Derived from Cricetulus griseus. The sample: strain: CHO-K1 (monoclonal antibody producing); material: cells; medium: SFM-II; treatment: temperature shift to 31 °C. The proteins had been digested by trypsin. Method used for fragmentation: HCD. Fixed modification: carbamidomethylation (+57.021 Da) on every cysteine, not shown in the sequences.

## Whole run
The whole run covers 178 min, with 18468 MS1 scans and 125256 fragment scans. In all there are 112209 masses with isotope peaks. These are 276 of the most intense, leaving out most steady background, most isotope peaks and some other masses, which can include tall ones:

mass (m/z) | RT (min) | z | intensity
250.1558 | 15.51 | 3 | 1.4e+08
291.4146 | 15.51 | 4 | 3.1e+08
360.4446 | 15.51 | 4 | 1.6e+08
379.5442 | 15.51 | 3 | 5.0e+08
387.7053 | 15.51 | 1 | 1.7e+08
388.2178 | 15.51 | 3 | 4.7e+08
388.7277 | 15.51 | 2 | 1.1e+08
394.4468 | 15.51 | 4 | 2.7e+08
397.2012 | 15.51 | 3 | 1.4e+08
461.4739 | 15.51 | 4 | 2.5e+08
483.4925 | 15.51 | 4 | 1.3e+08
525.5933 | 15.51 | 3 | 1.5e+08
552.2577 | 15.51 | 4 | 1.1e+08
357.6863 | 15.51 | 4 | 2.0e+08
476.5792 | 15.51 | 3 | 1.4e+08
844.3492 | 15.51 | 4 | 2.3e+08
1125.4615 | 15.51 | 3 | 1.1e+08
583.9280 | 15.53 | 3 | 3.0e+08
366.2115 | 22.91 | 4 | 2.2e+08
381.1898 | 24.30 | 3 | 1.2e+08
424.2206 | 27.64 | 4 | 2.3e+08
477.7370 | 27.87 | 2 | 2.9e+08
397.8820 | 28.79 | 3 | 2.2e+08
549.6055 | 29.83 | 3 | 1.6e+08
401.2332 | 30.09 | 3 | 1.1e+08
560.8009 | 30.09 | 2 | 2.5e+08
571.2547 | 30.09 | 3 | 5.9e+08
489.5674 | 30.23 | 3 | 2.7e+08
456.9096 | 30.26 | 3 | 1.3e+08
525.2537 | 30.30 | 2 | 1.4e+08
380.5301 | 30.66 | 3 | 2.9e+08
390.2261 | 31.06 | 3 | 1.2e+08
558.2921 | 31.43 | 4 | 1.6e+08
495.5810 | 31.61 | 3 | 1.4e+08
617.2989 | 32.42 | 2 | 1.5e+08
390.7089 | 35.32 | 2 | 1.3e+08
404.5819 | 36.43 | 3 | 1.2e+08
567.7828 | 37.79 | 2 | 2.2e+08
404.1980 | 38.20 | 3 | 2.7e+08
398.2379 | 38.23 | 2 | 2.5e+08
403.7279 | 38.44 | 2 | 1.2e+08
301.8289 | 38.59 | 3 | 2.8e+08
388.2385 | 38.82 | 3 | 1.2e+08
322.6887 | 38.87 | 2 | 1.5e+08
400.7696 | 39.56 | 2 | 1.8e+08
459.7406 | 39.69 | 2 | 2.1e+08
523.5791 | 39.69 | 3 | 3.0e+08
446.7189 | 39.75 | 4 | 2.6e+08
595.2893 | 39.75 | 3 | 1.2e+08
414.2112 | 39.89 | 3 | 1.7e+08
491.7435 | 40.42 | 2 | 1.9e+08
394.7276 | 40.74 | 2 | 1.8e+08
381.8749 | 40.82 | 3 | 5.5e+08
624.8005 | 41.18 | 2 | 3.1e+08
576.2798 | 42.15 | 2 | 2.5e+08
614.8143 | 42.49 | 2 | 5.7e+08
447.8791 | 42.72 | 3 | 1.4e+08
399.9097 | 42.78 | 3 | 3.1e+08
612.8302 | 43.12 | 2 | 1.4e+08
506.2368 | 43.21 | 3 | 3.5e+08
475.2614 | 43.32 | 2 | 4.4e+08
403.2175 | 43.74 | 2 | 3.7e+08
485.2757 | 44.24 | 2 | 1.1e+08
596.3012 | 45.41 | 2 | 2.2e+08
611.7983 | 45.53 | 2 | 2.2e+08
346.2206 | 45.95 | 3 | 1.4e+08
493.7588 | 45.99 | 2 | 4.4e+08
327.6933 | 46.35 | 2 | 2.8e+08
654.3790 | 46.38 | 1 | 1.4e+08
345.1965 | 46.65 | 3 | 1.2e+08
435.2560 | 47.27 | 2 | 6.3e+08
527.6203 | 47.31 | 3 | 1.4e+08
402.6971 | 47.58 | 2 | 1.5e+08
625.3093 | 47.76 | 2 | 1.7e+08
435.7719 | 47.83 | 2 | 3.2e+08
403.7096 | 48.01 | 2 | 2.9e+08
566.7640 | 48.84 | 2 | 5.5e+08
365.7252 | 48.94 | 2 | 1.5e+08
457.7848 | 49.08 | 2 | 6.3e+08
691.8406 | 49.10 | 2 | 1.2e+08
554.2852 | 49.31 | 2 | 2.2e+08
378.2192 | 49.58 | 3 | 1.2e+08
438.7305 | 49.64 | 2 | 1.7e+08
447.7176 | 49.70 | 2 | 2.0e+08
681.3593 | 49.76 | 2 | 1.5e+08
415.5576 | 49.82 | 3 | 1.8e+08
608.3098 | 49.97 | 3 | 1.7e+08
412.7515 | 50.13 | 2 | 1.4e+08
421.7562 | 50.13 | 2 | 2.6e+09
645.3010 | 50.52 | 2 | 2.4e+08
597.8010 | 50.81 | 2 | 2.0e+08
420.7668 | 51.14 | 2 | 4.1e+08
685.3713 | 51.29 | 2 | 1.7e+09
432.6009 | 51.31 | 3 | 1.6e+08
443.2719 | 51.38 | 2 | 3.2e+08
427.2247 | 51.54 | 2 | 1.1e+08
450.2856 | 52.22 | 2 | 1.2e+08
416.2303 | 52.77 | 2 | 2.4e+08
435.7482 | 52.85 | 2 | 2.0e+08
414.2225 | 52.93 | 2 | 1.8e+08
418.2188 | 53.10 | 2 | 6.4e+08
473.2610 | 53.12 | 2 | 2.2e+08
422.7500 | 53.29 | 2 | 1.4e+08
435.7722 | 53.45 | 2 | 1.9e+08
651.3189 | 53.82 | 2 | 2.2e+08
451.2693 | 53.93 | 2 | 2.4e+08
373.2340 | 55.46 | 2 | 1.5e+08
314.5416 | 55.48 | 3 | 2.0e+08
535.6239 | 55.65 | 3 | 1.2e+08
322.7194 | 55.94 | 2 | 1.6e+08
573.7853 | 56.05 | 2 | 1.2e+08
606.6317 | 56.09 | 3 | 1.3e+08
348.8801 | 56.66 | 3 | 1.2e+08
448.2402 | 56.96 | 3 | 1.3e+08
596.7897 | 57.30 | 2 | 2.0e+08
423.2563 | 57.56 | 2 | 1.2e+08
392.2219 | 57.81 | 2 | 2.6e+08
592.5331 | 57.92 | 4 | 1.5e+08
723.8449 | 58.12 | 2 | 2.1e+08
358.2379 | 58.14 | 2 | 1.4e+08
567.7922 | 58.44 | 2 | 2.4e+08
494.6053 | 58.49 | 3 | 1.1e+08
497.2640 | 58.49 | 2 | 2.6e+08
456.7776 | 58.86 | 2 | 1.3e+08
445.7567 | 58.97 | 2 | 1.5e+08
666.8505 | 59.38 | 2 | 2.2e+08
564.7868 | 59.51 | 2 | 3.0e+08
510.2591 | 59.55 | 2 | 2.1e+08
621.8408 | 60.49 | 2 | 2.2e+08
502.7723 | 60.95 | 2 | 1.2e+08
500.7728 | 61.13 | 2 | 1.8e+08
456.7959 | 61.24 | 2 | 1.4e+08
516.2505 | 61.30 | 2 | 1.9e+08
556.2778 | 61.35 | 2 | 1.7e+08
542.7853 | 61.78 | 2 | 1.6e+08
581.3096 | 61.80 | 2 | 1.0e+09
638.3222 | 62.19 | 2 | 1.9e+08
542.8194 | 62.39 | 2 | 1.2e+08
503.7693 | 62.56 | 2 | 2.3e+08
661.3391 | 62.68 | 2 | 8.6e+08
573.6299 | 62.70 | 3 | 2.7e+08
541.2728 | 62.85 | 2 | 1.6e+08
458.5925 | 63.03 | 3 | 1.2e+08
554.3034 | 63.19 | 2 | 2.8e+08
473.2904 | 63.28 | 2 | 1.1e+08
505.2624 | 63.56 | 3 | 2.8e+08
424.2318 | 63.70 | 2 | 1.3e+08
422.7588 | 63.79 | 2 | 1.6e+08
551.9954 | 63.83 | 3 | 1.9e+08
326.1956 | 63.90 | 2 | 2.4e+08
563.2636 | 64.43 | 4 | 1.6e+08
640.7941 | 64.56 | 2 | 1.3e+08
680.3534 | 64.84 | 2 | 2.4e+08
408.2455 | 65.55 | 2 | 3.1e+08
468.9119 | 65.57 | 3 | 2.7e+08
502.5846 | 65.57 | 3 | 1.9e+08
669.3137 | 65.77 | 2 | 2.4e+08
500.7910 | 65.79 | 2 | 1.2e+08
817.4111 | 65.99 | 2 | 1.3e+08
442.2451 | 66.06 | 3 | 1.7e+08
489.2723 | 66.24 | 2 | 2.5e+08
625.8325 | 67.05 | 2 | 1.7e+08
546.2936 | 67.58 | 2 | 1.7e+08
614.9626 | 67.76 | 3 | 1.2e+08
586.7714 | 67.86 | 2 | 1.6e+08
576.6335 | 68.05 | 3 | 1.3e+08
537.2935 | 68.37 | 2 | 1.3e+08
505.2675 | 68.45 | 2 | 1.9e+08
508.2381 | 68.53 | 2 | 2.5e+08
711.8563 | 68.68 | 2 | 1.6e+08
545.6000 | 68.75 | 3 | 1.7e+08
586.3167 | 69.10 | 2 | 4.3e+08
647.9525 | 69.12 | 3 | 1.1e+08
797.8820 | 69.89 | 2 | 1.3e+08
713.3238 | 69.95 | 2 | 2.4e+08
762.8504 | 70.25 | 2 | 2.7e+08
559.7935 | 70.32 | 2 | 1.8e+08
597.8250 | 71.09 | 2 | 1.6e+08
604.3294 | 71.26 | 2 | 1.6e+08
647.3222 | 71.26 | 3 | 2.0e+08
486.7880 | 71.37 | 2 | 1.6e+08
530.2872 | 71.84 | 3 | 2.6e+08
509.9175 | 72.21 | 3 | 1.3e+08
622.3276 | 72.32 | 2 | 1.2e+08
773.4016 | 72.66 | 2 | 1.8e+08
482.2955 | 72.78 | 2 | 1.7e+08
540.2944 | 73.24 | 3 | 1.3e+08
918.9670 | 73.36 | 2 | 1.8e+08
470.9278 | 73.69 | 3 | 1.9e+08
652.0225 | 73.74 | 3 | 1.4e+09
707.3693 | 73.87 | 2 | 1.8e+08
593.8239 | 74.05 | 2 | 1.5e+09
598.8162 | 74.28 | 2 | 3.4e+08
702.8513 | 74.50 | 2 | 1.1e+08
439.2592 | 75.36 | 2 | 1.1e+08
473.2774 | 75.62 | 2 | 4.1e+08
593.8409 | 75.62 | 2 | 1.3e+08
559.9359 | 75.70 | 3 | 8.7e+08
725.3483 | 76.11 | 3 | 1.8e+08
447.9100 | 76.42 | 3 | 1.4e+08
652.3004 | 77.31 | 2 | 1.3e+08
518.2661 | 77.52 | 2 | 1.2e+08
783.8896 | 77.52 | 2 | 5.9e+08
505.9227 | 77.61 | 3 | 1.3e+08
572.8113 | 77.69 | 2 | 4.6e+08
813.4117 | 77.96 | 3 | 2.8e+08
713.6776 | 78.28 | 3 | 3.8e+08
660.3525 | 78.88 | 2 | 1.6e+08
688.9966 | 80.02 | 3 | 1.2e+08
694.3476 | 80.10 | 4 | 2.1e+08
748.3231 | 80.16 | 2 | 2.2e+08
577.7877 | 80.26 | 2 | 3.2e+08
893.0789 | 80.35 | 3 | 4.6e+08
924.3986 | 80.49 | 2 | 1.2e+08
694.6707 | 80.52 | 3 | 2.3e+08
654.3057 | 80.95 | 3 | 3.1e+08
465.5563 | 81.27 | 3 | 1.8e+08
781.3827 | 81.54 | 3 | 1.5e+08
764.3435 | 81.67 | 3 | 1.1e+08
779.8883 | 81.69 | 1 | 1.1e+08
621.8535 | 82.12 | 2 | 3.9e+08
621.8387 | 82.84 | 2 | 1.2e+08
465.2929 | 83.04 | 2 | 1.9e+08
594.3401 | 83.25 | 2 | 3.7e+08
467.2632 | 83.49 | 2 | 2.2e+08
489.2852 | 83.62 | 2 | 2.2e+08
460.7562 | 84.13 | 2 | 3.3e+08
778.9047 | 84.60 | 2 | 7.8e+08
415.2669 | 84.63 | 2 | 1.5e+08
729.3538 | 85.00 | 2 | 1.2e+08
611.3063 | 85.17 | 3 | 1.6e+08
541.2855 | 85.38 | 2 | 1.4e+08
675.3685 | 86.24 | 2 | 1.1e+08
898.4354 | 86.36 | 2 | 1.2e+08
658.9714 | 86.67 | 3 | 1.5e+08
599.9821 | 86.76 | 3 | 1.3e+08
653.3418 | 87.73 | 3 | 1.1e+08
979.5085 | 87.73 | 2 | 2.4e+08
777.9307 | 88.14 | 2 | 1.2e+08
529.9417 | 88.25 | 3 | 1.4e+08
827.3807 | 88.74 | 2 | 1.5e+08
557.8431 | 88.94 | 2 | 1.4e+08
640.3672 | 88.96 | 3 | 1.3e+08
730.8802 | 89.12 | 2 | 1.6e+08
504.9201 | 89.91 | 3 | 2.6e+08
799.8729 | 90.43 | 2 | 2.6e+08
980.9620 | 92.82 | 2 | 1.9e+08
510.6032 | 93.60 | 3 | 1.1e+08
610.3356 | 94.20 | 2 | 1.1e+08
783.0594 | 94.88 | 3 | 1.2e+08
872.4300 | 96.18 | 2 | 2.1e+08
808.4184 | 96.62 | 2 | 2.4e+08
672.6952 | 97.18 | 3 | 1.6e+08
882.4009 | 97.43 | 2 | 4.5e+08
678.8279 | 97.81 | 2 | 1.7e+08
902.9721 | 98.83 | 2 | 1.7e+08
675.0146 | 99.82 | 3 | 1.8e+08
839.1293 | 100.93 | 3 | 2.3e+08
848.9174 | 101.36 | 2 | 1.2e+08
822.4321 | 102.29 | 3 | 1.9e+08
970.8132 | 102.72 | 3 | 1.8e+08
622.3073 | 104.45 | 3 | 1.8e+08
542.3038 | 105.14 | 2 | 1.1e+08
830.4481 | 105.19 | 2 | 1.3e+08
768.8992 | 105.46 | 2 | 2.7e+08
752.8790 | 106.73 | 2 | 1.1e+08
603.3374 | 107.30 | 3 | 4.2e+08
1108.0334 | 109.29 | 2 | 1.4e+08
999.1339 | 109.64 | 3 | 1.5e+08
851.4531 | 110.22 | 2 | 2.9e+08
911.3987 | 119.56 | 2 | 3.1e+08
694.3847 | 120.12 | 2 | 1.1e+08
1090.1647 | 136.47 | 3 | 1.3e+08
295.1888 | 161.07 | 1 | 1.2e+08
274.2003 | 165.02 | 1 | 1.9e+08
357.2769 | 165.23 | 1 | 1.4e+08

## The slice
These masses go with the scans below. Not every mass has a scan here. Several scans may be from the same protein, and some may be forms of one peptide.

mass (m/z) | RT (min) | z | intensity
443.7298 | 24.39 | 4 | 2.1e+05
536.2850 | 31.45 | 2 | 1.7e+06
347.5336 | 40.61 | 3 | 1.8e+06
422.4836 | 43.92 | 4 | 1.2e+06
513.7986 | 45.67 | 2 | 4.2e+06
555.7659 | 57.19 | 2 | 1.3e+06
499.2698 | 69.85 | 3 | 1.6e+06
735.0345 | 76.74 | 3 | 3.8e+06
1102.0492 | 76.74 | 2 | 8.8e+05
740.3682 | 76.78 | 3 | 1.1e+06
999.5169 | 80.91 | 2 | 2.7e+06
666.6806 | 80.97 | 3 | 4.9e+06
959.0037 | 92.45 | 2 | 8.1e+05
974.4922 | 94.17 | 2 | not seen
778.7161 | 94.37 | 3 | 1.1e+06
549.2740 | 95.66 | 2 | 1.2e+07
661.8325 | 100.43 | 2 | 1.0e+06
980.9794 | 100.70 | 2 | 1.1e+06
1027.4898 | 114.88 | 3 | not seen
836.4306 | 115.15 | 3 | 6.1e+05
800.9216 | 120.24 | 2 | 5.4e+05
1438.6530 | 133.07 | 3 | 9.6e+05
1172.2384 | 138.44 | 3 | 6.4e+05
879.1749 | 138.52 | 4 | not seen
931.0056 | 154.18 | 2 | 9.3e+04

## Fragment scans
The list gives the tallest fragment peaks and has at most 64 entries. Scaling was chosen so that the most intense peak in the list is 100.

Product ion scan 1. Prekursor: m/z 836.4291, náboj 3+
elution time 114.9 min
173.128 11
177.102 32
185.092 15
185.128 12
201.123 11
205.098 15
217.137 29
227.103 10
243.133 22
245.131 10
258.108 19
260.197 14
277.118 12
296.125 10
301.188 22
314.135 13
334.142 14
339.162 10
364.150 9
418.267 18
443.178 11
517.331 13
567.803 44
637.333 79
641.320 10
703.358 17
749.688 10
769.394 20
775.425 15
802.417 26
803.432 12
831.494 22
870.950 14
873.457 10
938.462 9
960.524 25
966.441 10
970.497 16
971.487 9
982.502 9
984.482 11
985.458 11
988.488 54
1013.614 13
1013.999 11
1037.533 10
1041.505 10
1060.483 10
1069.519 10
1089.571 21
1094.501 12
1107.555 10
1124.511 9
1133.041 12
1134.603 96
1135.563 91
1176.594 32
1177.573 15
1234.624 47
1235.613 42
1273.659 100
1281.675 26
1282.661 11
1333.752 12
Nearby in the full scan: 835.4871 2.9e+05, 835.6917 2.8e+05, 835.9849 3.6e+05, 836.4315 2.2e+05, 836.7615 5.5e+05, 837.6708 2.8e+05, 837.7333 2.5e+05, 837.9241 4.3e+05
Identified fragments: 260.20 (y2) | 418.27 (y4) | 517.33 (y5) | 831.49 (y8) | 960.52 (y9) | 1089.57 (y10) | 1176.59 (y11) | 1273.66 (y12) | 637.33 (y12++) | 971.49 (y18++) | 703.36 (b6) | 802.42 (b7) | 873.46 (b8) | 988.49 (b9) | 1135.56 (b10) | 1234.62 (b11) | 201.12 (y4-NH3++) | 970.50 (b9-H2O) | 1107.56 (a10) | 185.09 (PS internal) | 296.13 (PSE-H2O internal) | 314.14 (PSE internal) | 443.18 (PSEE internal)
Putative peptide: AYLFAHVADFVPSEESNLVGTLK (0.98)
Source protein: Pre-rRNA-processing protein TSR1 homolog (Tsr1, A0A9J7GF57)

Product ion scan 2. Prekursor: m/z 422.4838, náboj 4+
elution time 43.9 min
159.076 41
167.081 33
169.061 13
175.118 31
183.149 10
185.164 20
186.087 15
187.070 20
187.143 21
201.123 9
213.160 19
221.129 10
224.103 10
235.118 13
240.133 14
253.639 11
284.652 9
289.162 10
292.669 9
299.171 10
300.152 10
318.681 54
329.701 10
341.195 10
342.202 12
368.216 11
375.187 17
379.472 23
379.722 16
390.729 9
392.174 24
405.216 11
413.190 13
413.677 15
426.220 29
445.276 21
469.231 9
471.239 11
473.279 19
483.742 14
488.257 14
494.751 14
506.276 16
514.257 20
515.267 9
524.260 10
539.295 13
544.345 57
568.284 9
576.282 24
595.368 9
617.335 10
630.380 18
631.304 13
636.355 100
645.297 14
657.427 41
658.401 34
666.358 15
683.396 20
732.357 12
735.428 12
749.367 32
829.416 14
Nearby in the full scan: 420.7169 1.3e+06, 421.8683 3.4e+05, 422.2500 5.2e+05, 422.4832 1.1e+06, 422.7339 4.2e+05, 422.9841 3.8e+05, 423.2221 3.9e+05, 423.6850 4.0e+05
Identified fragments: 175.12 (y1) | 289.16 (y2) | 426.22 (y3) | 539.30 (y4) | 636.36 (y5) | 318.68 (y5++) | 735.43 (y6) | 368.22 (y6++) | 473.28 (y12+++) | 379.47 (y13++++) | 469.23 (PPHH internal) | 683.40 (PHHVLV internal) | 379.72 (y13++++ isotope)
Putative peptide: DGPPHHVLVVPLHNR (0.99)
Source protein: Pre-rRNA-processing protein TSR1 homolog (Tsr1, A0A9J7GF57)
Probably mixed in: DAIVQAVK (2+), giving 187.07 (b2) | 300.15 (b3) | 445.28 (y4) | 544.35 (y5) | 657.43 (y6)

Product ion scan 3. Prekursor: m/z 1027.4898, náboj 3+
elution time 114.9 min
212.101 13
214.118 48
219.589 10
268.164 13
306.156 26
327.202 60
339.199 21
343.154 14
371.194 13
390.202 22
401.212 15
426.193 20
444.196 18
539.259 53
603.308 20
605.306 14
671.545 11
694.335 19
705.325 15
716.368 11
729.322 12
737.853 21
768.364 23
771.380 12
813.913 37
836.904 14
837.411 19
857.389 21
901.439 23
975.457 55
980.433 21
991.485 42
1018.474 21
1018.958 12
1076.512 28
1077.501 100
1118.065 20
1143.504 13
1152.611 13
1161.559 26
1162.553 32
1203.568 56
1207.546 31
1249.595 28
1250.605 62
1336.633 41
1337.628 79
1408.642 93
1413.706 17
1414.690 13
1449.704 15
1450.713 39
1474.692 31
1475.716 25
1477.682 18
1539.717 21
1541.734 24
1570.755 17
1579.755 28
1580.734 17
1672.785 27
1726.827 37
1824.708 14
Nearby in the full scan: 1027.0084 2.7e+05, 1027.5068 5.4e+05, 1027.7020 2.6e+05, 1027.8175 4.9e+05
Identified fragments: 401.21 (y3) | 768.36 (y6) | 980.43 (y8) | 1077.50 (y9) | 539.26 (y9++) | 1408.64 (y12) | 1539.72 (y13) | 975.46 (y26+++) | 605.31 (b5) | 991.49 (b9) | 1203.57 (b11) | 1413.71 (b13) | 1541.73 (b14) | 771.38 (b14++) | 1672.79 (b15) | 836.90 (b15++) | 1207.55 (y10-NH3) | 837.41 (b15++ isotope)
Putative peptide: RYLGDASVEPDPLQMPSFPPDYGFPER (0.90)
Source protein: NADH dehydrogenase [ubiquinone] 1 beta subcomplex subunit 7 (Ndufb7, G3HD23)

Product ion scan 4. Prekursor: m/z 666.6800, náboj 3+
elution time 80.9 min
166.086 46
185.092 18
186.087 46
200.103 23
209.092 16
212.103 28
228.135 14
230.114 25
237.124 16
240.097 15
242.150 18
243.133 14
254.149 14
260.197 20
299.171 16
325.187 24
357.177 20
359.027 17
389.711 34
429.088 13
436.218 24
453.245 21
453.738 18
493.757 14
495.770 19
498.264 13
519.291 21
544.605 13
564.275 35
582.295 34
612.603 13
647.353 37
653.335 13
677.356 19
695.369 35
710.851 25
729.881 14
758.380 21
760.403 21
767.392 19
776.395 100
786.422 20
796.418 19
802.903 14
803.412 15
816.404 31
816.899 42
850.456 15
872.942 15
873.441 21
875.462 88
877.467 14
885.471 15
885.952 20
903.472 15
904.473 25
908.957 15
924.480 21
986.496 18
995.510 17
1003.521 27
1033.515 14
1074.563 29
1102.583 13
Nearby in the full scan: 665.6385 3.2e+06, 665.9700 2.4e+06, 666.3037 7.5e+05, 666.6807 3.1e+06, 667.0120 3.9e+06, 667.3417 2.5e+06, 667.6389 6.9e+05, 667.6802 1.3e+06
Identified fragments: 260.20 (y2) | 519.29 (y4) | 647.35 (y5) | 776.40 (y6) | 875.46 (y7) | 1003.52 (y8) | 1074.56 (y9) | 582.30 (b5) | 695.37 (b6) | 796.42 (b7) | 924.48 (b8) | 995.51 (b9) | 758.38 (y6-H2O) | 986.50 (y8-NH3) | 493.76 (y8-NH3++) | 877.47 (y15-H2O++) | 209.09 (b2-H2O) | 436.22 (b4-H2O) | 564.28 (b5-H2O) | 677.36 (b6-H2O) | 200.10 (QA internal) | 212.10 (TQ-H2O internal) | 228.14 (VQ internal) | 230.11 (TQ internal) | 242.15 (QL internal) | 299.17 (AQV internal) | 325.19 (PVQ internal) | 357.18 (QVE internal) | 453.25 (PVQQ internal)
Putative peptide: EPVQQLTQAQVEQMQLK (0.99)
Source protein: Exosome complex component 10 (H671_2g6267, A0A061IDI5)

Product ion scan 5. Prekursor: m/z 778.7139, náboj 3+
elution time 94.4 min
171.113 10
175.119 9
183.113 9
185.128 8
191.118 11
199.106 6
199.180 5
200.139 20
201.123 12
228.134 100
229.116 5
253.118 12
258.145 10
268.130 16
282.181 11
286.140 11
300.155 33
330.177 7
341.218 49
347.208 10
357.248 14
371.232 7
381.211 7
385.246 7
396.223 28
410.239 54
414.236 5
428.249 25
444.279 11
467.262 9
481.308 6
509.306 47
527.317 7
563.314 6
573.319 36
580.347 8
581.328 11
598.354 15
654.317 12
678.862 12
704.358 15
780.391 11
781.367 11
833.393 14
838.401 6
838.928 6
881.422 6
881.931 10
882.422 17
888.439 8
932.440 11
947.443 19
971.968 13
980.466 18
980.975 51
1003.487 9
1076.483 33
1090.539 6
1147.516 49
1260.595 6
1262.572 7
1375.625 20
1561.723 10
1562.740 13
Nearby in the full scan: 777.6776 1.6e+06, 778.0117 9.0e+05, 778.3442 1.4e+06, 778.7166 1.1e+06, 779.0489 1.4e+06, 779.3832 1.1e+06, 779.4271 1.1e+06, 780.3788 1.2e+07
Identified fragments: 357.25 (y3) | 444.28 (y4) | 888.44 (y7) | 1375.63 (y11) | 1561.72 (y13) | 781.37 (y13++) | 881.42 (y15++) | 980.47 (y17++) | 228.13 (b3) | 971.97 (y17-NH3++) | 200.14 (a3) | 268.13 (PTS-H2O internal) | 286.14 (PTS internal) | 414.24 (ISVN internal) | 881.93 (y15++ isotope) | 1562.74 (y13 isotope)
Putative peptide: GVAFPTSISVNNCVCHFSPLK (0.90)
Source protein: Proliferation-associated protein 2G4 (Pa2g4, G3HRK0)

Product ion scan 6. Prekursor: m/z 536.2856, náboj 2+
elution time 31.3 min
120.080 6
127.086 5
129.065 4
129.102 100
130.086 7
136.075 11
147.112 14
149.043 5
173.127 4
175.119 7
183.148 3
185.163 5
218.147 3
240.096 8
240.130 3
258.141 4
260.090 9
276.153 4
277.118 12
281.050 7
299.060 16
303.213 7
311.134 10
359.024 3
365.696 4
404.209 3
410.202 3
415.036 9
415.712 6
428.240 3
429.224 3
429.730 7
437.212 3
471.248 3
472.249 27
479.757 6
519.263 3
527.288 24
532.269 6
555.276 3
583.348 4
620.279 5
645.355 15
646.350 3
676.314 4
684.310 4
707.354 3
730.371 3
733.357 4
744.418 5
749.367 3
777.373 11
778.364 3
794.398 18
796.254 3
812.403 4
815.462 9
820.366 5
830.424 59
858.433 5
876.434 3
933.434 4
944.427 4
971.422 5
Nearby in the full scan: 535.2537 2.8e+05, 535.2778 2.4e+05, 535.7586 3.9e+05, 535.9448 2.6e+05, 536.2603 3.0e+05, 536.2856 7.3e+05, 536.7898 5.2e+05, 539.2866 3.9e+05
Identified fragments: 147.11 (y1) | 218.15 (y2) | 532.27 (y5) | 645.36 (y6) | 744.42 (y7) | 815.46 (y8) | 129.10 (y1-H2O) | 130.09 (y1-NH3) | 240.10 (b2-NH3) | 311.13 (b3-NH3) | 410.20 (b4-NH3) | 527.29 (precursor-H2O++)
Putative peptide: QQAVLENAAK (0.90)
Source protein: Exosome complex component 10 (H671_2g6267, A0A061IDI5)

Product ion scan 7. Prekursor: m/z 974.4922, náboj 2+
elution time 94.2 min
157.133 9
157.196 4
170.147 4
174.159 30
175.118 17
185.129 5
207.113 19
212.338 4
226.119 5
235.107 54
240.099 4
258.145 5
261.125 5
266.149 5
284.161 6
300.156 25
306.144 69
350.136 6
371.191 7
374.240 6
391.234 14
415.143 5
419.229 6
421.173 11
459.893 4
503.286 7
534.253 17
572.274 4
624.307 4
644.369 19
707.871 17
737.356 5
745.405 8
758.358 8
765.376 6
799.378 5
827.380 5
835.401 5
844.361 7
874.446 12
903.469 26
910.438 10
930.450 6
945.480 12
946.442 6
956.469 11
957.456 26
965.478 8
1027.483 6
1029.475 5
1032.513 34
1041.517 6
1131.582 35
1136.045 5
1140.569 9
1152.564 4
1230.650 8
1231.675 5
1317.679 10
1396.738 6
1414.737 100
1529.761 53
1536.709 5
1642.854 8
Identified fragments: 374.24 (y3) | 503.29 (y4) | 745.41 (y6) | 874.45 (y7) | 945.48 (y8) | 1032.51 (y9) | 1131.58 (y10) | 1230.65 (y11) | 1317.68 (y12) | 1414.74 (y13) | 707.87 (y13++) | 1529.76 (y14) | 765.38 (y14++) | 1642.85 (y15) | 235.11 (b2) | 306.14 (b3) | 419.23 (b4) | 534.25 (b5) | 258.15 (y2-NH3) | 1396.74 (y13-H2O) | 207.11 (a2) | 391.23 (a4) | 965.48 (precursor-H2O++) | 157.13 (AI-CO internal) | 185.13 (AI internal) | 266.15 (PSV-H2O internal) | 284.16 (PSV internal) | 300.16 (AID internal) | 371.19 (AAID internal)
Putative peptide: YAAIDPSVVSAEELEVQK (0.99)
Source protein: Maspardin (Spg21, G3HUZ3)

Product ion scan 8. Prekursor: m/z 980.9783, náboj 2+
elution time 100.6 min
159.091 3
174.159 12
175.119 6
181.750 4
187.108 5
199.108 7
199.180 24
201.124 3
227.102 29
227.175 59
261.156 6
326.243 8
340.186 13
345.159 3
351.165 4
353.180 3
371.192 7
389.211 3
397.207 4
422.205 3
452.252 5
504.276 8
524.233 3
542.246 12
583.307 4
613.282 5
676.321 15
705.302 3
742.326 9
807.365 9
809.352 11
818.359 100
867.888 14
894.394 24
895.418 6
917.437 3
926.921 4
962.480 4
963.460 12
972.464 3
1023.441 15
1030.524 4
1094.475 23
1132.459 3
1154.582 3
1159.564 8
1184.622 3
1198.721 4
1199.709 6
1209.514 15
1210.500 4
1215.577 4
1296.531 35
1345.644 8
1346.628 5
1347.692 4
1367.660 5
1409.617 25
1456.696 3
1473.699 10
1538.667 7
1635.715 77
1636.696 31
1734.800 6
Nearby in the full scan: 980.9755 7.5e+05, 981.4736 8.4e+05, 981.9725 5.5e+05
Identified fragments: 175.12 (y1) | 504.28 (y4) | 676.32 (y6) | 807.37 (y7) | 894.39 (y8) | 1023.44 (y9) | 1094.48 (y10) | 1209.51 (y11) | 1296.53 (y12) | 1409.62 (y13) | 1538.67 (y14) | 1635.72 (y15) | 818.36 (y15++) | 1734.80 (y16) | 867.89 (y16++) | 227.18 (b2) | 326.24 (b3) | 1154.58 (b11) | 809.35 (y15-H2O++) | 199.18 (a2) | 972.46 (precursor-NH3++) | 199.11 (PE-CO internal) | 201.12 (LS internal) | 227.10 (PE internal) | 340.19 (PEL internal) | 542.25 (PELSD internal) | 613.28 (PELSDA internal)
Putative peptide: LLVPELSDAESMGDETVR (0.99)
Source protein: PIH1 domain-containing protein 1 (Pih1d1, A0A9J7H1J7)

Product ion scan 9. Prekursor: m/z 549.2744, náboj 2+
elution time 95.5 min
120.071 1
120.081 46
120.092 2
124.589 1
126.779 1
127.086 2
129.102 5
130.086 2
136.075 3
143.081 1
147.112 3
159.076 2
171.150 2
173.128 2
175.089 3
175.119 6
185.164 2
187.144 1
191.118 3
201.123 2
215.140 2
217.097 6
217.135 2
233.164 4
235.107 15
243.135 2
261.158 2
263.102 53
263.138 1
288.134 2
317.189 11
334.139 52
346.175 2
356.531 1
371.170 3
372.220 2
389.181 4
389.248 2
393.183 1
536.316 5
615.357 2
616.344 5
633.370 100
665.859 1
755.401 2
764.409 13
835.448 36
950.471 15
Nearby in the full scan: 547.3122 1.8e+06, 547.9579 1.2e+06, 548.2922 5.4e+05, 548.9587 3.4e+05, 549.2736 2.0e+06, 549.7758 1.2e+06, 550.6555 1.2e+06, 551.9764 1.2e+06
Identified fragments: 175.12 (y1) | 389.25 (y3) | 536.32 (y4) | 633.37 (y5) | 317.19 (y5++) | 764.41 (y6) | 835.45 (y7) | 950.47 (y8) | 263.10 (b2) | 334.14 (b3) | 372.22 (y3-NH3) | 615.36 (y5-H2O) | 616.34 (y5-NH3) | 235.11 (a2) | 187.14 (TL-CO internal) | 215.14 (TL internal) | 346.18 (PFT internal) | 120.08 (imm F)
Putative peptide: FDAMPFTLR (0.99)
Source protein: Proliferation-associated protein 2G4 (Pa2g4, G3HRK0)

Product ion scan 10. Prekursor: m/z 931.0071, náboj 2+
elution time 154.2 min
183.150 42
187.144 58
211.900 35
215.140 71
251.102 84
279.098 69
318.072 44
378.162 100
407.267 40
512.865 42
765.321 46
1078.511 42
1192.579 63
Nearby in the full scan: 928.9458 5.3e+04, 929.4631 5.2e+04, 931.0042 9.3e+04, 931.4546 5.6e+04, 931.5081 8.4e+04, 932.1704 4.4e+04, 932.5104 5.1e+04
Identified fragments: 279.10 (b2) | 378.16 (b3) | 765.32 (b6) | 1078.51 (b9) | 1192.58 (b10) | 251.10 (a2) | 187.14 (LT-CO internal) | 215.14 (LT internal)
Putative peptide: DYVLNCSILNPLLTLL (0.70)
Source protein: Importin subunit alpha (Kpna6, G3H951), if the peptide is right

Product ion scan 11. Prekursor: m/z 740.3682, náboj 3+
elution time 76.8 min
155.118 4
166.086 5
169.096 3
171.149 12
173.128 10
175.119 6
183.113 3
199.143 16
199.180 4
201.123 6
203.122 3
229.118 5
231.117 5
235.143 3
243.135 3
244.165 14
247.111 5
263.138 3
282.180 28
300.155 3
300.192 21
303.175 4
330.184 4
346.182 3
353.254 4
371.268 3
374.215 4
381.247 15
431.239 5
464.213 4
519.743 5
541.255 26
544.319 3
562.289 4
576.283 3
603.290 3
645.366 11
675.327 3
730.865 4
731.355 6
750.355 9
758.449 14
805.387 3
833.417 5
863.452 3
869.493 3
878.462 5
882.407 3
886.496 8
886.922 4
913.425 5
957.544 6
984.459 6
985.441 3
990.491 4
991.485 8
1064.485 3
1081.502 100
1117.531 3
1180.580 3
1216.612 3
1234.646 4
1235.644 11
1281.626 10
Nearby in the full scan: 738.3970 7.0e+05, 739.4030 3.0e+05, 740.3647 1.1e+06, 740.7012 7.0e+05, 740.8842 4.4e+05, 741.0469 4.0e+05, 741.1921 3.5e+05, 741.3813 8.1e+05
Identified fragments: 175.12 (y1) | 303.18 (y2) | 431.24 (y3) | 544.32 (y4) | 645.37 (y5) | 758.45 (y6) | 957.54 (y8) | 731.36 (y12++) | 231.12 (b2) | 330.18 (b3) | 203.12 (a2)
Putative peptide: VMVATQQEM[+15.9949]NNAQLTLQQR (0.90); VM[+15.9949]VATQQEMNNAQLTLQQR (0.10)
Positional isomers that this scan does not fully resolve.
Source protein: NADH dehydrogenase [ubiquinone] 1 beta subcomplex subunit 7 (Ndufb7, G3HD23)

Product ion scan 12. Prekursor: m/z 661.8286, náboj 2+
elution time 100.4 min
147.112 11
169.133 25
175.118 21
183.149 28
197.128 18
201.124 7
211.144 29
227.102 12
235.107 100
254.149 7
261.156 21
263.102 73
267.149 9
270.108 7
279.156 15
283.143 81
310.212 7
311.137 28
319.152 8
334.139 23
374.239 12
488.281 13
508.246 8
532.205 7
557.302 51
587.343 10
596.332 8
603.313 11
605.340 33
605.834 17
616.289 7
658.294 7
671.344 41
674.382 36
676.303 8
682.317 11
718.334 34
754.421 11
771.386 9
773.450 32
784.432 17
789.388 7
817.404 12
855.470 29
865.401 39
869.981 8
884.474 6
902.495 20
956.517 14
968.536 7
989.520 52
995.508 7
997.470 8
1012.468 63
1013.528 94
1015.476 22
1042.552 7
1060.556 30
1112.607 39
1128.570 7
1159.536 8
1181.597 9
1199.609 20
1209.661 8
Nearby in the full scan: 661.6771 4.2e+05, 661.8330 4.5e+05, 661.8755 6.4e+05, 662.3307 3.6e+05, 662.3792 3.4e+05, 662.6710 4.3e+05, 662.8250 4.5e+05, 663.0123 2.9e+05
Identified fragments: 147.11 (y1) | 261.16 (y2) | 374.24 (y3) | 674.38 (y6) | 773.45 (y7) | 902.50 (y8) | 989.52 (y9) | 1060.56 (y10) | 263.10 (b2) | 334.14 (b3) | 884.47 (y8-H2O) | 1042.55 (y10-H2O) | 532.21 (b5-H2O) | 235.11 (a2)
Putative peptide: DFASEVSNVLNK (0.98)
Source protein: Signal transducing adapter molecule 1 (Stam, A0A061IF59)
Probably mixed in: LPVGTTATLFFR (2+), giving 175.12 (y1) | 211.14 (b2) | 310.21 (b3) | 754.42 (y6) | 855.47 (y7) | 956.52 (y8) | 1112.61 (y10) | 1209.66 (y11)

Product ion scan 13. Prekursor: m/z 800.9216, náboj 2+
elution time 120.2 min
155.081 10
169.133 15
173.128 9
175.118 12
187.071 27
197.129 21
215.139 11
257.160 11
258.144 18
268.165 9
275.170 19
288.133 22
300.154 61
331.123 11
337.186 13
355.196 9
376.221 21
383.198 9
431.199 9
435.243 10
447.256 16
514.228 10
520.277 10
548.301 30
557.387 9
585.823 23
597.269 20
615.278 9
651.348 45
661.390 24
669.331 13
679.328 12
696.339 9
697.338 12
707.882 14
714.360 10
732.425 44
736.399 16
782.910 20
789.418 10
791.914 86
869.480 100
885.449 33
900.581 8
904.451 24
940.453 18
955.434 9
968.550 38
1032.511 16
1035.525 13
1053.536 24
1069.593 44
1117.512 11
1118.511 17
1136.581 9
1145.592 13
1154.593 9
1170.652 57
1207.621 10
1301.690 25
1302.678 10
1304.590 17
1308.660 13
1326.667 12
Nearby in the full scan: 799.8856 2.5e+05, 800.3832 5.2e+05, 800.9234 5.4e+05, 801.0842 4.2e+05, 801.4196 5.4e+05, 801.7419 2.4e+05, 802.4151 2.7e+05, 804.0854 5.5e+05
Identified fragments: 175.12 (y1) | 791.91 (precursor-H2O++)
Putative peptide: AWTRGTRGAANAVGGR (0.35); LQNQAKDLQWTQK (0.05)
Different peptides fit this precursor.

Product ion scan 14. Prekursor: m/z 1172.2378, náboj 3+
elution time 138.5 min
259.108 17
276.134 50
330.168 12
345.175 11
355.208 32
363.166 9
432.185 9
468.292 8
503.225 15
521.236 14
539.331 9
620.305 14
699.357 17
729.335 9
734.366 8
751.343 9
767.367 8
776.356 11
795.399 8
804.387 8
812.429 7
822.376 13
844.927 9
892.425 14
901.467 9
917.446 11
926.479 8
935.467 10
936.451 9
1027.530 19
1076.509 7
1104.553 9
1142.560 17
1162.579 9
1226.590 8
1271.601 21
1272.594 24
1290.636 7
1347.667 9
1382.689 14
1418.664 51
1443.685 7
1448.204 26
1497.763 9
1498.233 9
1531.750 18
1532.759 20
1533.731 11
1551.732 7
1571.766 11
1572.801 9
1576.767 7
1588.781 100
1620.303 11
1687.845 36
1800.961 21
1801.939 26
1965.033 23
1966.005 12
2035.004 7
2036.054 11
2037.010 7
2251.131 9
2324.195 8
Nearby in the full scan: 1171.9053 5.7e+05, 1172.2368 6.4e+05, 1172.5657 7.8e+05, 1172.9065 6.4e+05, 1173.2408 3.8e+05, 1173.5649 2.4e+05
Identified fragments: 355.21 (y3) | 468.29 (y4) | 539.33 (y5) | 699.36 (y6) | 812.43 (y7) | 926.48 (y8) | 1027.53 (y9) | 1142.56 (y10) | 1271.60 (y11) | 1418.66 (y12) | 1531.75 (y13) | 1588.78 (y14) | 1687.85 (y15) | 1800.96 (y16) | 2035.00 (y18) | 2251.13 (y20) | 1290.64 (y23++) | 1382.69 (y25++) | 1448.20 (y26++) | 1576.77 (y29++) | 1620.30 (y30++) | 276.13 (b2) | 363.17 (b3) | 521.24 (b5) | 620.31 (b6) | 751.34 (b7) | 822.38 (b8) | 935.47 (b9) | 1571.77 (y14-NH3) | 259.11 (b2-NH3) | 432.19 (b4-H2O) | 503.23 (b5-H2O) | 804.39 (b8-H2O) | 917.45 (b9-H2O) | 345.18 (SSAV internal) | 1272.59 (y11 isotope) | 1532.76 (y13 isotope)
Putative peptide: FQSSAVMALQ[+0.9840]EASEAYLVGLFEDTNLCAIHAK (0.40); FQSSAVMALQEASEAYLVGLFEDTNLCAIHAK via the M+1 peak (0.10)
Deamidation and a 13C precursor both add about 1 Da.
Source protein: Histone H3 (I79_004539, G3H2T7), if the peptide is right

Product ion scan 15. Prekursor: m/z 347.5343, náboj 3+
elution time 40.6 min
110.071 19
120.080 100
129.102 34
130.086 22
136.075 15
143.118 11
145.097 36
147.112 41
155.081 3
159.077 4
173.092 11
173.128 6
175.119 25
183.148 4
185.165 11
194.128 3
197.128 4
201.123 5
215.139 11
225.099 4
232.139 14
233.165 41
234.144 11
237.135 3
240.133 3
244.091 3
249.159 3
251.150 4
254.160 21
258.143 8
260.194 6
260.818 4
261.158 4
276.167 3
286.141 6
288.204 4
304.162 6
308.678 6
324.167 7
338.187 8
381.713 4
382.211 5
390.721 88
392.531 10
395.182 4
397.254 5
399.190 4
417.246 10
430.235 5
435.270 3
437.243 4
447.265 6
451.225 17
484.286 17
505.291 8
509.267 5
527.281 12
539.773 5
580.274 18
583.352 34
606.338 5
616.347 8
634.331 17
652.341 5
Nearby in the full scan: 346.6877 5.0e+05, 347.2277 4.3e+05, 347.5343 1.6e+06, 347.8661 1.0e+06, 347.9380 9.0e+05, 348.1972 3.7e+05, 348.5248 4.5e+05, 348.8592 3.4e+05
Identified fragments: 147.11 (y1) | 527.28 (y5) | 390.72 (y7++) | 260.82 (y7+++) | 447.27 (y8++) | 261.16 (b2) | 129.10 (y1-H2O) | 130.09 (y1-NH3) | 258.14 (y2-H2O) | 509.27 (y5-H2O) | 381.71 (y7-H2O++) | 382.21 (y7-NH3++) | 233.17 (a2) | 155.08 (PG internal) | 254.16 (PR internal) | 505.29 (PRPPG internal) | 634.33 (PRPPGE internal) | 120.08 (imm F)
Putative peptide: FLPRPPGEK (0.85); FLLFMKNK (0.10)
Different peptides fit this precursor.

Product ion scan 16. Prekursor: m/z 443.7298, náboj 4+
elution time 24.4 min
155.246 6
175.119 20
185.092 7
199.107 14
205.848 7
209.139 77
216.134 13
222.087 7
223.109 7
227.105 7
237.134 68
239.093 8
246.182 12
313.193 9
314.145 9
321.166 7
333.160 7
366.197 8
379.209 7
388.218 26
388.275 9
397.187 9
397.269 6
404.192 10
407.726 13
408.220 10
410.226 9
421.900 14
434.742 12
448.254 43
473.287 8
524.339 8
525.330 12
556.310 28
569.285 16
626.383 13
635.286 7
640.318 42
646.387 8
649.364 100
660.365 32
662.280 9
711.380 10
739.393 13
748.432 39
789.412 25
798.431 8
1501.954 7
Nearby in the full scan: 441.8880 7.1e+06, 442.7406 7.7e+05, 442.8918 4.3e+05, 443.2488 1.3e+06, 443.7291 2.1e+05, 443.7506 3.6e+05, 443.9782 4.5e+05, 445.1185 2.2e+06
Identified fragments: 388.22 (y4) | 556.31 (y6) | 448.25 (y9++) | 216.13 (b2) | 199.11 (b2-NH3)
Putative peptide: SKPSSQFDPNKPAPSGK (0.90)
Source protein: Exosome complex component 10 (H671_2g6267, A0A061IDI5)
Probably mixed in: HVFGQAVK (2+), giving 237.13 (b2) | 246.18 (y2) | 569.29 (b5) | 640.32 (b6) | 649.36 (y6) | 739.39 (b7) | 748.43 (y7)

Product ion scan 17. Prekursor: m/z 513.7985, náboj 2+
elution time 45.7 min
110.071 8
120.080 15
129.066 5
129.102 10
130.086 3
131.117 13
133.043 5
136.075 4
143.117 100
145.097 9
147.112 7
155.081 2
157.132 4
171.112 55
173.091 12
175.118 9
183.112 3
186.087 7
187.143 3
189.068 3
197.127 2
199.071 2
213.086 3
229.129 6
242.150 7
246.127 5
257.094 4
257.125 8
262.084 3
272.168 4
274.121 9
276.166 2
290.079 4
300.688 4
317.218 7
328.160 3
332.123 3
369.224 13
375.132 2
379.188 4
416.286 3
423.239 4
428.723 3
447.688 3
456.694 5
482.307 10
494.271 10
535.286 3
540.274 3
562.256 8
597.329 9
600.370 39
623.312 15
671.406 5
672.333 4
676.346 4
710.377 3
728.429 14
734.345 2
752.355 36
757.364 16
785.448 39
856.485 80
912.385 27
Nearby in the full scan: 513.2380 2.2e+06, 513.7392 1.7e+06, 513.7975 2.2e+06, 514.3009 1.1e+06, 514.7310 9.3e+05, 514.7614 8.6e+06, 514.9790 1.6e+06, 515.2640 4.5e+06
Identified fragments: 147.11 (y1) | 317.22 (y3) | 416.29 (y4) | 600.37 (y6) | 300.69 (y6++) | 671.41 (y7) | 728.43 (y8) | 785.45 (y9) | 856.49 (y10) | 171.11 (b2) | 242.15 (b3) | 710.38 (b9) | 129.10 (y1-H2O) | 130.09 (y1-NH3) | 143.12 (a2) | 129.07 (AG internal) | 186.09 (AGG internal) | 257.13 (AGGA internal)
Putative peptide: AVAGGAPSVGIK (0.99)
Source protein: Proteasome subunit alpha type (Psma2, G3HSF3)

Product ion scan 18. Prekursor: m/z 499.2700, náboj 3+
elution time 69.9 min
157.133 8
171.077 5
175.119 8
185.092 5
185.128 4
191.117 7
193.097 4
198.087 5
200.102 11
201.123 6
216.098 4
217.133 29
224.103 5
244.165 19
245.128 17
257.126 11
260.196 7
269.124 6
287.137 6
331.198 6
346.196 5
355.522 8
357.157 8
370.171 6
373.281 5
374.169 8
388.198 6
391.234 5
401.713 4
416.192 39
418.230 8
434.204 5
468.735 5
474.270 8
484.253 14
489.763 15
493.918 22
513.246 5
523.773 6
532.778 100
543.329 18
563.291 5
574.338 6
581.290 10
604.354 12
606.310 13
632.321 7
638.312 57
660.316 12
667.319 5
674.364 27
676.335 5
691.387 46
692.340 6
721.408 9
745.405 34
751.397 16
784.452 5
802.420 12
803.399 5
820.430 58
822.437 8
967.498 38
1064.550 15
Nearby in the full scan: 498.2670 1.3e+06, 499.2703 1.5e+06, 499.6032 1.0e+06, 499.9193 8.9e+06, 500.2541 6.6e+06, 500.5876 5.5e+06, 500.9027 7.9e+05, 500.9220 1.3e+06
Identified fragments: 244.17 (y2) | 331.20 (y3) | 418.23 (y4) | 581.29 (y5) | 638.31 (y6) | 751.40 (y7) | 822.44 (y8) | 543.33 (b5) | 674.36 (b6) | 745.41 (b7) | 563.29 (y5-H2O) | 468.74 (y9-NH3++) | 357.16 (PGMA internal)
Putative peptide: KFLPGMAIGYSSPK (0.99)
Source protein: Exosome complex component 10 (H671_2g6267, A0A061IDI5)
Probably mixed in: QSAFPFESGRPFK (3+), giving 216.10 (b2) | 391.23 (y3) | 434.20 (b4) | 604.35 (y5) | 691.39 (y6) | 820.43 (y7) | 967.50 (y8) | 1064.55 (y9)

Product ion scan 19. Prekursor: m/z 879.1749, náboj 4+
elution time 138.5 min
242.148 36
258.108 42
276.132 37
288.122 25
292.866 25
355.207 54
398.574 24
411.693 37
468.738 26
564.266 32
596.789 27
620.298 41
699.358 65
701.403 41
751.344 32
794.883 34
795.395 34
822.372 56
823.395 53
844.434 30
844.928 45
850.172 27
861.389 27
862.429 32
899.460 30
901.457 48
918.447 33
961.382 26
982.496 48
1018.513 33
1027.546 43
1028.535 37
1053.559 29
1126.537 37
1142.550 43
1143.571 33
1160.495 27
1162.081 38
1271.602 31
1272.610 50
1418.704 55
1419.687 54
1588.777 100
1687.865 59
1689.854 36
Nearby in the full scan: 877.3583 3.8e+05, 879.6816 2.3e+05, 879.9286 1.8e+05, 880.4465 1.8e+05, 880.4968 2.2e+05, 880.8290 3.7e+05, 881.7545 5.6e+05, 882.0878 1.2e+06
Identified fragments: 355.21 (y3) | 699.36 (y6) | 1027.55 (y9) | 1142.55 (y10) | 1271.60 (y11) | 1588.78 (y14) | 794.88 (y14++) | 1687.87 (y15) | 844.43 (y15++) | 982.50 (y17++) | 276.13 (b2) | 620.30 (b6) | 751.34 (b7) | 822.37 (b8) | 918.45 (b9-NH3) | 844.93 (y15++ isotope)
Putative peptide: FQSSAVMALQEASEAYLVGLFEDTNLCAIHAK (0.90)
Source protein: Histone H3 (I79_004539, G3H2T7)

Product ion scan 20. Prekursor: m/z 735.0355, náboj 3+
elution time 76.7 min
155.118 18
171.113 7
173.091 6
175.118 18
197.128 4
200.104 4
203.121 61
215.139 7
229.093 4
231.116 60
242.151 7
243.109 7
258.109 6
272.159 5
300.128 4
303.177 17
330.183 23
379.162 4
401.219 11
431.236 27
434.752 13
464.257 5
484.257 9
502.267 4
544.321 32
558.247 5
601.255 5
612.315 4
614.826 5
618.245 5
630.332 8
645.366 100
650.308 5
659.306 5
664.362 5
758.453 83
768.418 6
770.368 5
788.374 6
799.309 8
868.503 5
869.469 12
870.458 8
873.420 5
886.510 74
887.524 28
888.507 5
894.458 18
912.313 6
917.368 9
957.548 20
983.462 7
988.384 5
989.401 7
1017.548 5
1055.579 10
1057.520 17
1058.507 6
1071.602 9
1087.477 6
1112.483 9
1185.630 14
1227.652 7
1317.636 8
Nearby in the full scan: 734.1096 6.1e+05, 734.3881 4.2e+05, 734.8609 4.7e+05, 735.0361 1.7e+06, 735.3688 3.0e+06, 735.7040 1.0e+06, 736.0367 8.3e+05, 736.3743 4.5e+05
Compared with scan 11, this peptide measures about 16.00 Da lighter. Shared peaks include scan 11's b3, y1, y2, y3, y4, y5, y6 and y8.
Identified fragments: 175.12 (y1) | 303.18 (y2) | 431.24 (y3) | 544.32 (y4) | 645.37 (y5) | 758.45 (y6) | 886.51 (y7) | 957.55 (y8) | 1071.60 (y9) | 1185.63 (y10) | 231.12 (b2) | 330.18 (b3) | 401.22 (b4) | 502.27 (b5) | 630.33 (b6) | 868.50 (y7-H2O) | 869.47 (y7-NH3) | 434.75 (y7-H2O++) | 484.26 (b5-H2O) | 612.32 (b6-H2O) | 203.12 (a2) | 171.11 (VA internal) | 173.09 (AT internal) | 197.13 (LT-H2O internal) | 200.10 (AQ internal) | 215.14 (LT internal) | 229.09 (NN internal) | 242.15 (QL internal) | 258.11 (QE internal) | 272.16 (VAT internal) | 300.13 (NNA internal)
Putative peptide: VMVATQQEMNNAQLTLQQR (0.99)
Source protein: NADH dehydrogenase [ubiquinone] 1 beta subcomplex subunit 7 (Ndufb7, G3HD23)

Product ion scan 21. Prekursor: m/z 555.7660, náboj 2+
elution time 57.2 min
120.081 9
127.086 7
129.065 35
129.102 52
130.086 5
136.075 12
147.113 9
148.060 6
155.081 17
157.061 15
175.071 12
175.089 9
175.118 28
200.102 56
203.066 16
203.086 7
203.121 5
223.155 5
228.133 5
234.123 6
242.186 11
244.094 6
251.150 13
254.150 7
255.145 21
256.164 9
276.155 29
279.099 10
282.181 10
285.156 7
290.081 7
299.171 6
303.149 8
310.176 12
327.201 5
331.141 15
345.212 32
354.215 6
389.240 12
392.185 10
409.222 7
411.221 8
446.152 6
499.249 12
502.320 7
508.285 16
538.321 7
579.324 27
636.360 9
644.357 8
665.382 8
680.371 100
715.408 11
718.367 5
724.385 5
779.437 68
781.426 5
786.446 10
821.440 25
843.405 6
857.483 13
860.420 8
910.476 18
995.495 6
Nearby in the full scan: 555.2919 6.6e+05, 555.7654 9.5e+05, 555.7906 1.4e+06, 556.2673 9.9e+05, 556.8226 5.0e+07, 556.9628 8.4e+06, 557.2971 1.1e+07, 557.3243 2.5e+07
Identified fragments: 148.06 (y1) | 276.16 (y2) | 389.24 (y3) | 502.32 (y4) | 665.38 (y5) | 203.07 (b2) | 446.15 (b4) | 175.07 (a2) | 136.08 (imm Y)
Putative peptide: SDQDYILKE (0.90)
Source protein: Proliferation-associated protein 2G4 (Pa2g4, G3HRK0)

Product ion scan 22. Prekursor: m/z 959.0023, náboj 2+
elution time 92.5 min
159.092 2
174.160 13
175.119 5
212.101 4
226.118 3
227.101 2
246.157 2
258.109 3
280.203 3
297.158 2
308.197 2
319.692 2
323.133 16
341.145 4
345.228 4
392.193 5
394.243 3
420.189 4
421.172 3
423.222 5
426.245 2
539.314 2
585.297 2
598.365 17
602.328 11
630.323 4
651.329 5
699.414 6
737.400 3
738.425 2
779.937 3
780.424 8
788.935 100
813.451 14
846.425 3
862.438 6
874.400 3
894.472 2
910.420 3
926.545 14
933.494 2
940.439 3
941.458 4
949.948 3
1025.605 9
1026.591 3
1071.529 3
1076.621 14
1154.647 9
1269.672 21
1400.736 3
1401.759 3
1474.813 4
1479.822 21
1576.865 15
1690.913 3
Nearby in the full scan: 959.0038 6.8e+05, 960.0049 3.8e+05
Identified fragments: 175.12 (y1) | 246.16 (y2) | 345.23 (y3) | 598.37 (y6) | 699.41 (y7) | 813.45 (y8) | 926.55 (y9) | 1025.61 (y10) | 1154.65 (y11) | 1269.67 (y12) | 1479.82 (y14) | 1576.87 (y15) | 788.94 (y15++) | 1690.91 (y16) | 894.47 (y17++) | 227.10 (b2) | 341.15 (b3) | 779.94 (y15-H2O++) | 780.42 (y15-NH3++) | 323.13 (b3-H2O) | 420.19 (b4-H2O) | 421.17 (b4-NH3) | 630.32 (b6-H2O) | 874.40 (b8-H2O) | 212.10 (PN internal) | 308.20 (PPI internal) | 423.22 (PPID internal) | 651.33 (PPIDEV internal)
Putative peptide: EPNPPIDEVINTPGVVAR (0.99)
Source protein: a variant or close relative of Importin subunit alpha (Kpna6, G3H951)

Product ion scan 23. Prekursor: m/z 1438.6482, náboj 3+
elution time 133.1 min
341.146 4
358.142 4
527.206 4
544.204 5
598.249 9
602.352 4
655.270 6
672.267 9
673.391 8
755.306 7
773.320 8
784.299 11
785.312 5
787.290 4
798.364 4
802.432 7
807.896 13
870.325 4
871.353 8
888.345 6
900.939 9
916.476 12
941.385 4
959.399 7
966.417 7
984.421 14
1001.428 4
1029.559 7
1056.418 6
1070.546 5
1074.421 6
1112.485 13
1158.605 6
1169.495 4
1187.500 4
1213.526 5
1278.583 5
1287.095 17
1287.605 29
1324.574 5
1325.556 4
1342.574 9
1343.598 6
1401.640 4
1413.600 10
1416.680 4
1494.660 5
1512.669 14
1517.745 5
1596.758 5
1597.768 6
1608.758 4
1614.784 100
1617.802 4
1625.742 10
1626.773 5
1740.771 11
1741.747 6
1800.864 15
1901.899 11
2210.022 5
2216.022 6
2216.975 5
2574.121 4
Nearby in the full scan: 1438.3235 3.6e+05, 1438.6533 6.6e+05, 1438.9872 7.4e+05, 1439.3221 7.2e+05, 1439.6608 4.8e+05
Identified fragments: 602.35 (y5) | 673.39 (y6) | 802.43 (y7) | 916.48 (y8) | 1029.56 (y9) | 1158.61 (y10) | 1416.68 (y12) | 1517.75 (y13) | 1614.78 (y14) | 807.90 (y14++) | 1800.86 (y15) | 900.94 (y15++) | 1901.90 (y16) | 2216.02 (y19) | 1287.10 (y22++) | 527.21 (b5) | 655.27 (b6) | 784.30 (b7) | 871.35 (b8) | 984.42 (b9) | 1112.49 (b10) | 1213.53 (b11) | 1342.57 (b12) | 1413.60 (b13) | 1512.67 (b14) | 1625.74 (b15) | 1740.77 (b16) | 1596.76 (y14-H2O) | 1597.77 (y14-NH3) | 1278.58 (y22-NH3++) | 966.42 (b9-H2O) | 1324.57 (b12-H2O) | 1325.56 (b12-NH3) | 1494.66 (b14-H2O) | 1608.76 (b15-NH3) | 341.15 (PDQ internal) | 358.14 (PME internal) | 544.20 (PMEGE internal) | 598.25 (PDQQE internal) | 672.27 (PMEGEQ internal) | 1287.61 (y22++ isotope)
Putative peptide: ADPDQQESLQTEAVLDPMEGEQTWPTEEELNEANDLLK via the M+1 peak (0.98)
Source protein: Pre-rRNA-processing protein TSR1 homolog (Tsr1, A0A9J7GF57)

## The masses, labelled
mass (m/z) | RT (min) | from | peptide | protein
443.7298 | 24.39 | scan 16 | SKPSSQFDPNKPAPSGK | Exosome complex component 10 (A0A061IDI5)
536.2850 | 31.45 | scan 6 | QQAVLENAAK | Exosome complex component 10 (A0A061IDI5)
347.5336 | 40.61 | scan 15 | FLPRPPGEK | -
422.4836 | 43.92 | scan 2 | DGPPHHVLVVPLHNR | Tsr1
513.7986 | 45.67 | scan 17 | AVAGGAPSVGIK | Psma2
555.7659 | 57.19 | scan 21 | SDQDYILKE | Pa2g4
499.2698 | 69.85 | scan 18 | KFLPGMAIGYSSPK | Exosome complex component 10 (A0A061IDI5)
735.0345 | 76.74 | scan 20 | VMVATQQEMNNAQLTLQQR | Ndufb7
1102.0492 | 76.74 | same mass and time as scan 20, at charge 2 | VMVATQQEMNNAQLTLQQR | Ndufb7
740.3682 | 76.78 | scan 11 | VMVATQQEM[+15.9949]NNAQLTLQQR (site uncertain) | Ndufb7
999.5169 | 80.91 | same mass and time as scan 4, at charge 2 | EPVQQLTQAQVEQMQLK | Exosome complex component 10 (A0A061IDI5)
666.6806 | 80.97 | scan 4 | EPVQQLTQAQVEQMQLK | Exosome complex component 10 (A0A061IDI5)
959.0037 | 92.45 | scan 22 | EPNPPIDEVINTPGVVAR | a variant or close relative of Kpna6
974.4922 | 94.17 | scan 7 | YAAIDPSVVSAEELEVQK | Spg21
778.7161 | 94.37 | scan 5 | GVAFPTSISVNNCVCHFSPLK | Pa2g4
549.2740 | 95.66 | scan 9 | FDAMPFTLR | Pa2g4
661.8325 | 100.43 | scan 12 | DFASEVSNVLNK | Stam
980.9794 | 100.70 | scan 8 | LLVPELSDAESMGDETVR | Pih1d1
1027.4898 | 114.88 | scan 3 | RYLGDASVEPDPLQMPSFPPDYGFPER | Ndufb7
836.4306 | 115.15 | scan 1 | AYLFAHVADFVPSEESNLVGTLK | Tsr1
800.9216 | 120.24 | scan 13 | AWTRGTRGAANAVGGR (only a guess) | -
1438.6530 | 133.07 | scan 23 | ADPDQQESLQTEAVLDPMEGEQTWPTEEELNEANDLLK via the M+1 peak | Tsr1
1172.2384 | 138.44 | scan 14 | FQSSAVMALQ[+0.9840]EASEAYLVGLFEDTNLCAIHAK (only a guess) | Histone H3 (G3H2T7), if the peptide is right
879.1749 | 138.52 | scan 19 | FQSSAVMALQEASEAYLVGLFEDTNLCAIHAK | Histone H3 (G3H2T7)
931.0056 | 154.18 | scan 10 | DYVLNCSILNPLLTLL (uncertain) | Kpna6, if the peptide is right

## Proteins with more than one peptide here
- Scans 1, 2 and 23: 3 peptides of Pre-rRNA-processing protein TSR1 homolog (Tsr1, A0A9J7GF57). These scans cover residues 160-174, 332-354 and 428-465 of its 884 residues.
- Scans 3, 11 and 20: 2 peptides of NADH dehydrogenase [ubiquinone] 1 beta subcomplex subunit 7 (Ndufb7, G3HD23). These scans cover residues 8-34 and 38-56 of its 137 residues.
- Scans 4, 6, 16 and 18: 4 peptides of Exosome complex component 10 (H671_2g6267, A0A061IDI5). These scans cover residues 769-778, 834-850, 965-978 and 1091-1107 of its 1165 residues.
- Scans 5, 9 and 21: 3 peptides of Proliferation-associated protein 2G4 (Pa2g4, G3HRK0). These scans cover residues 73-102 and 273-281 of its 394 residues.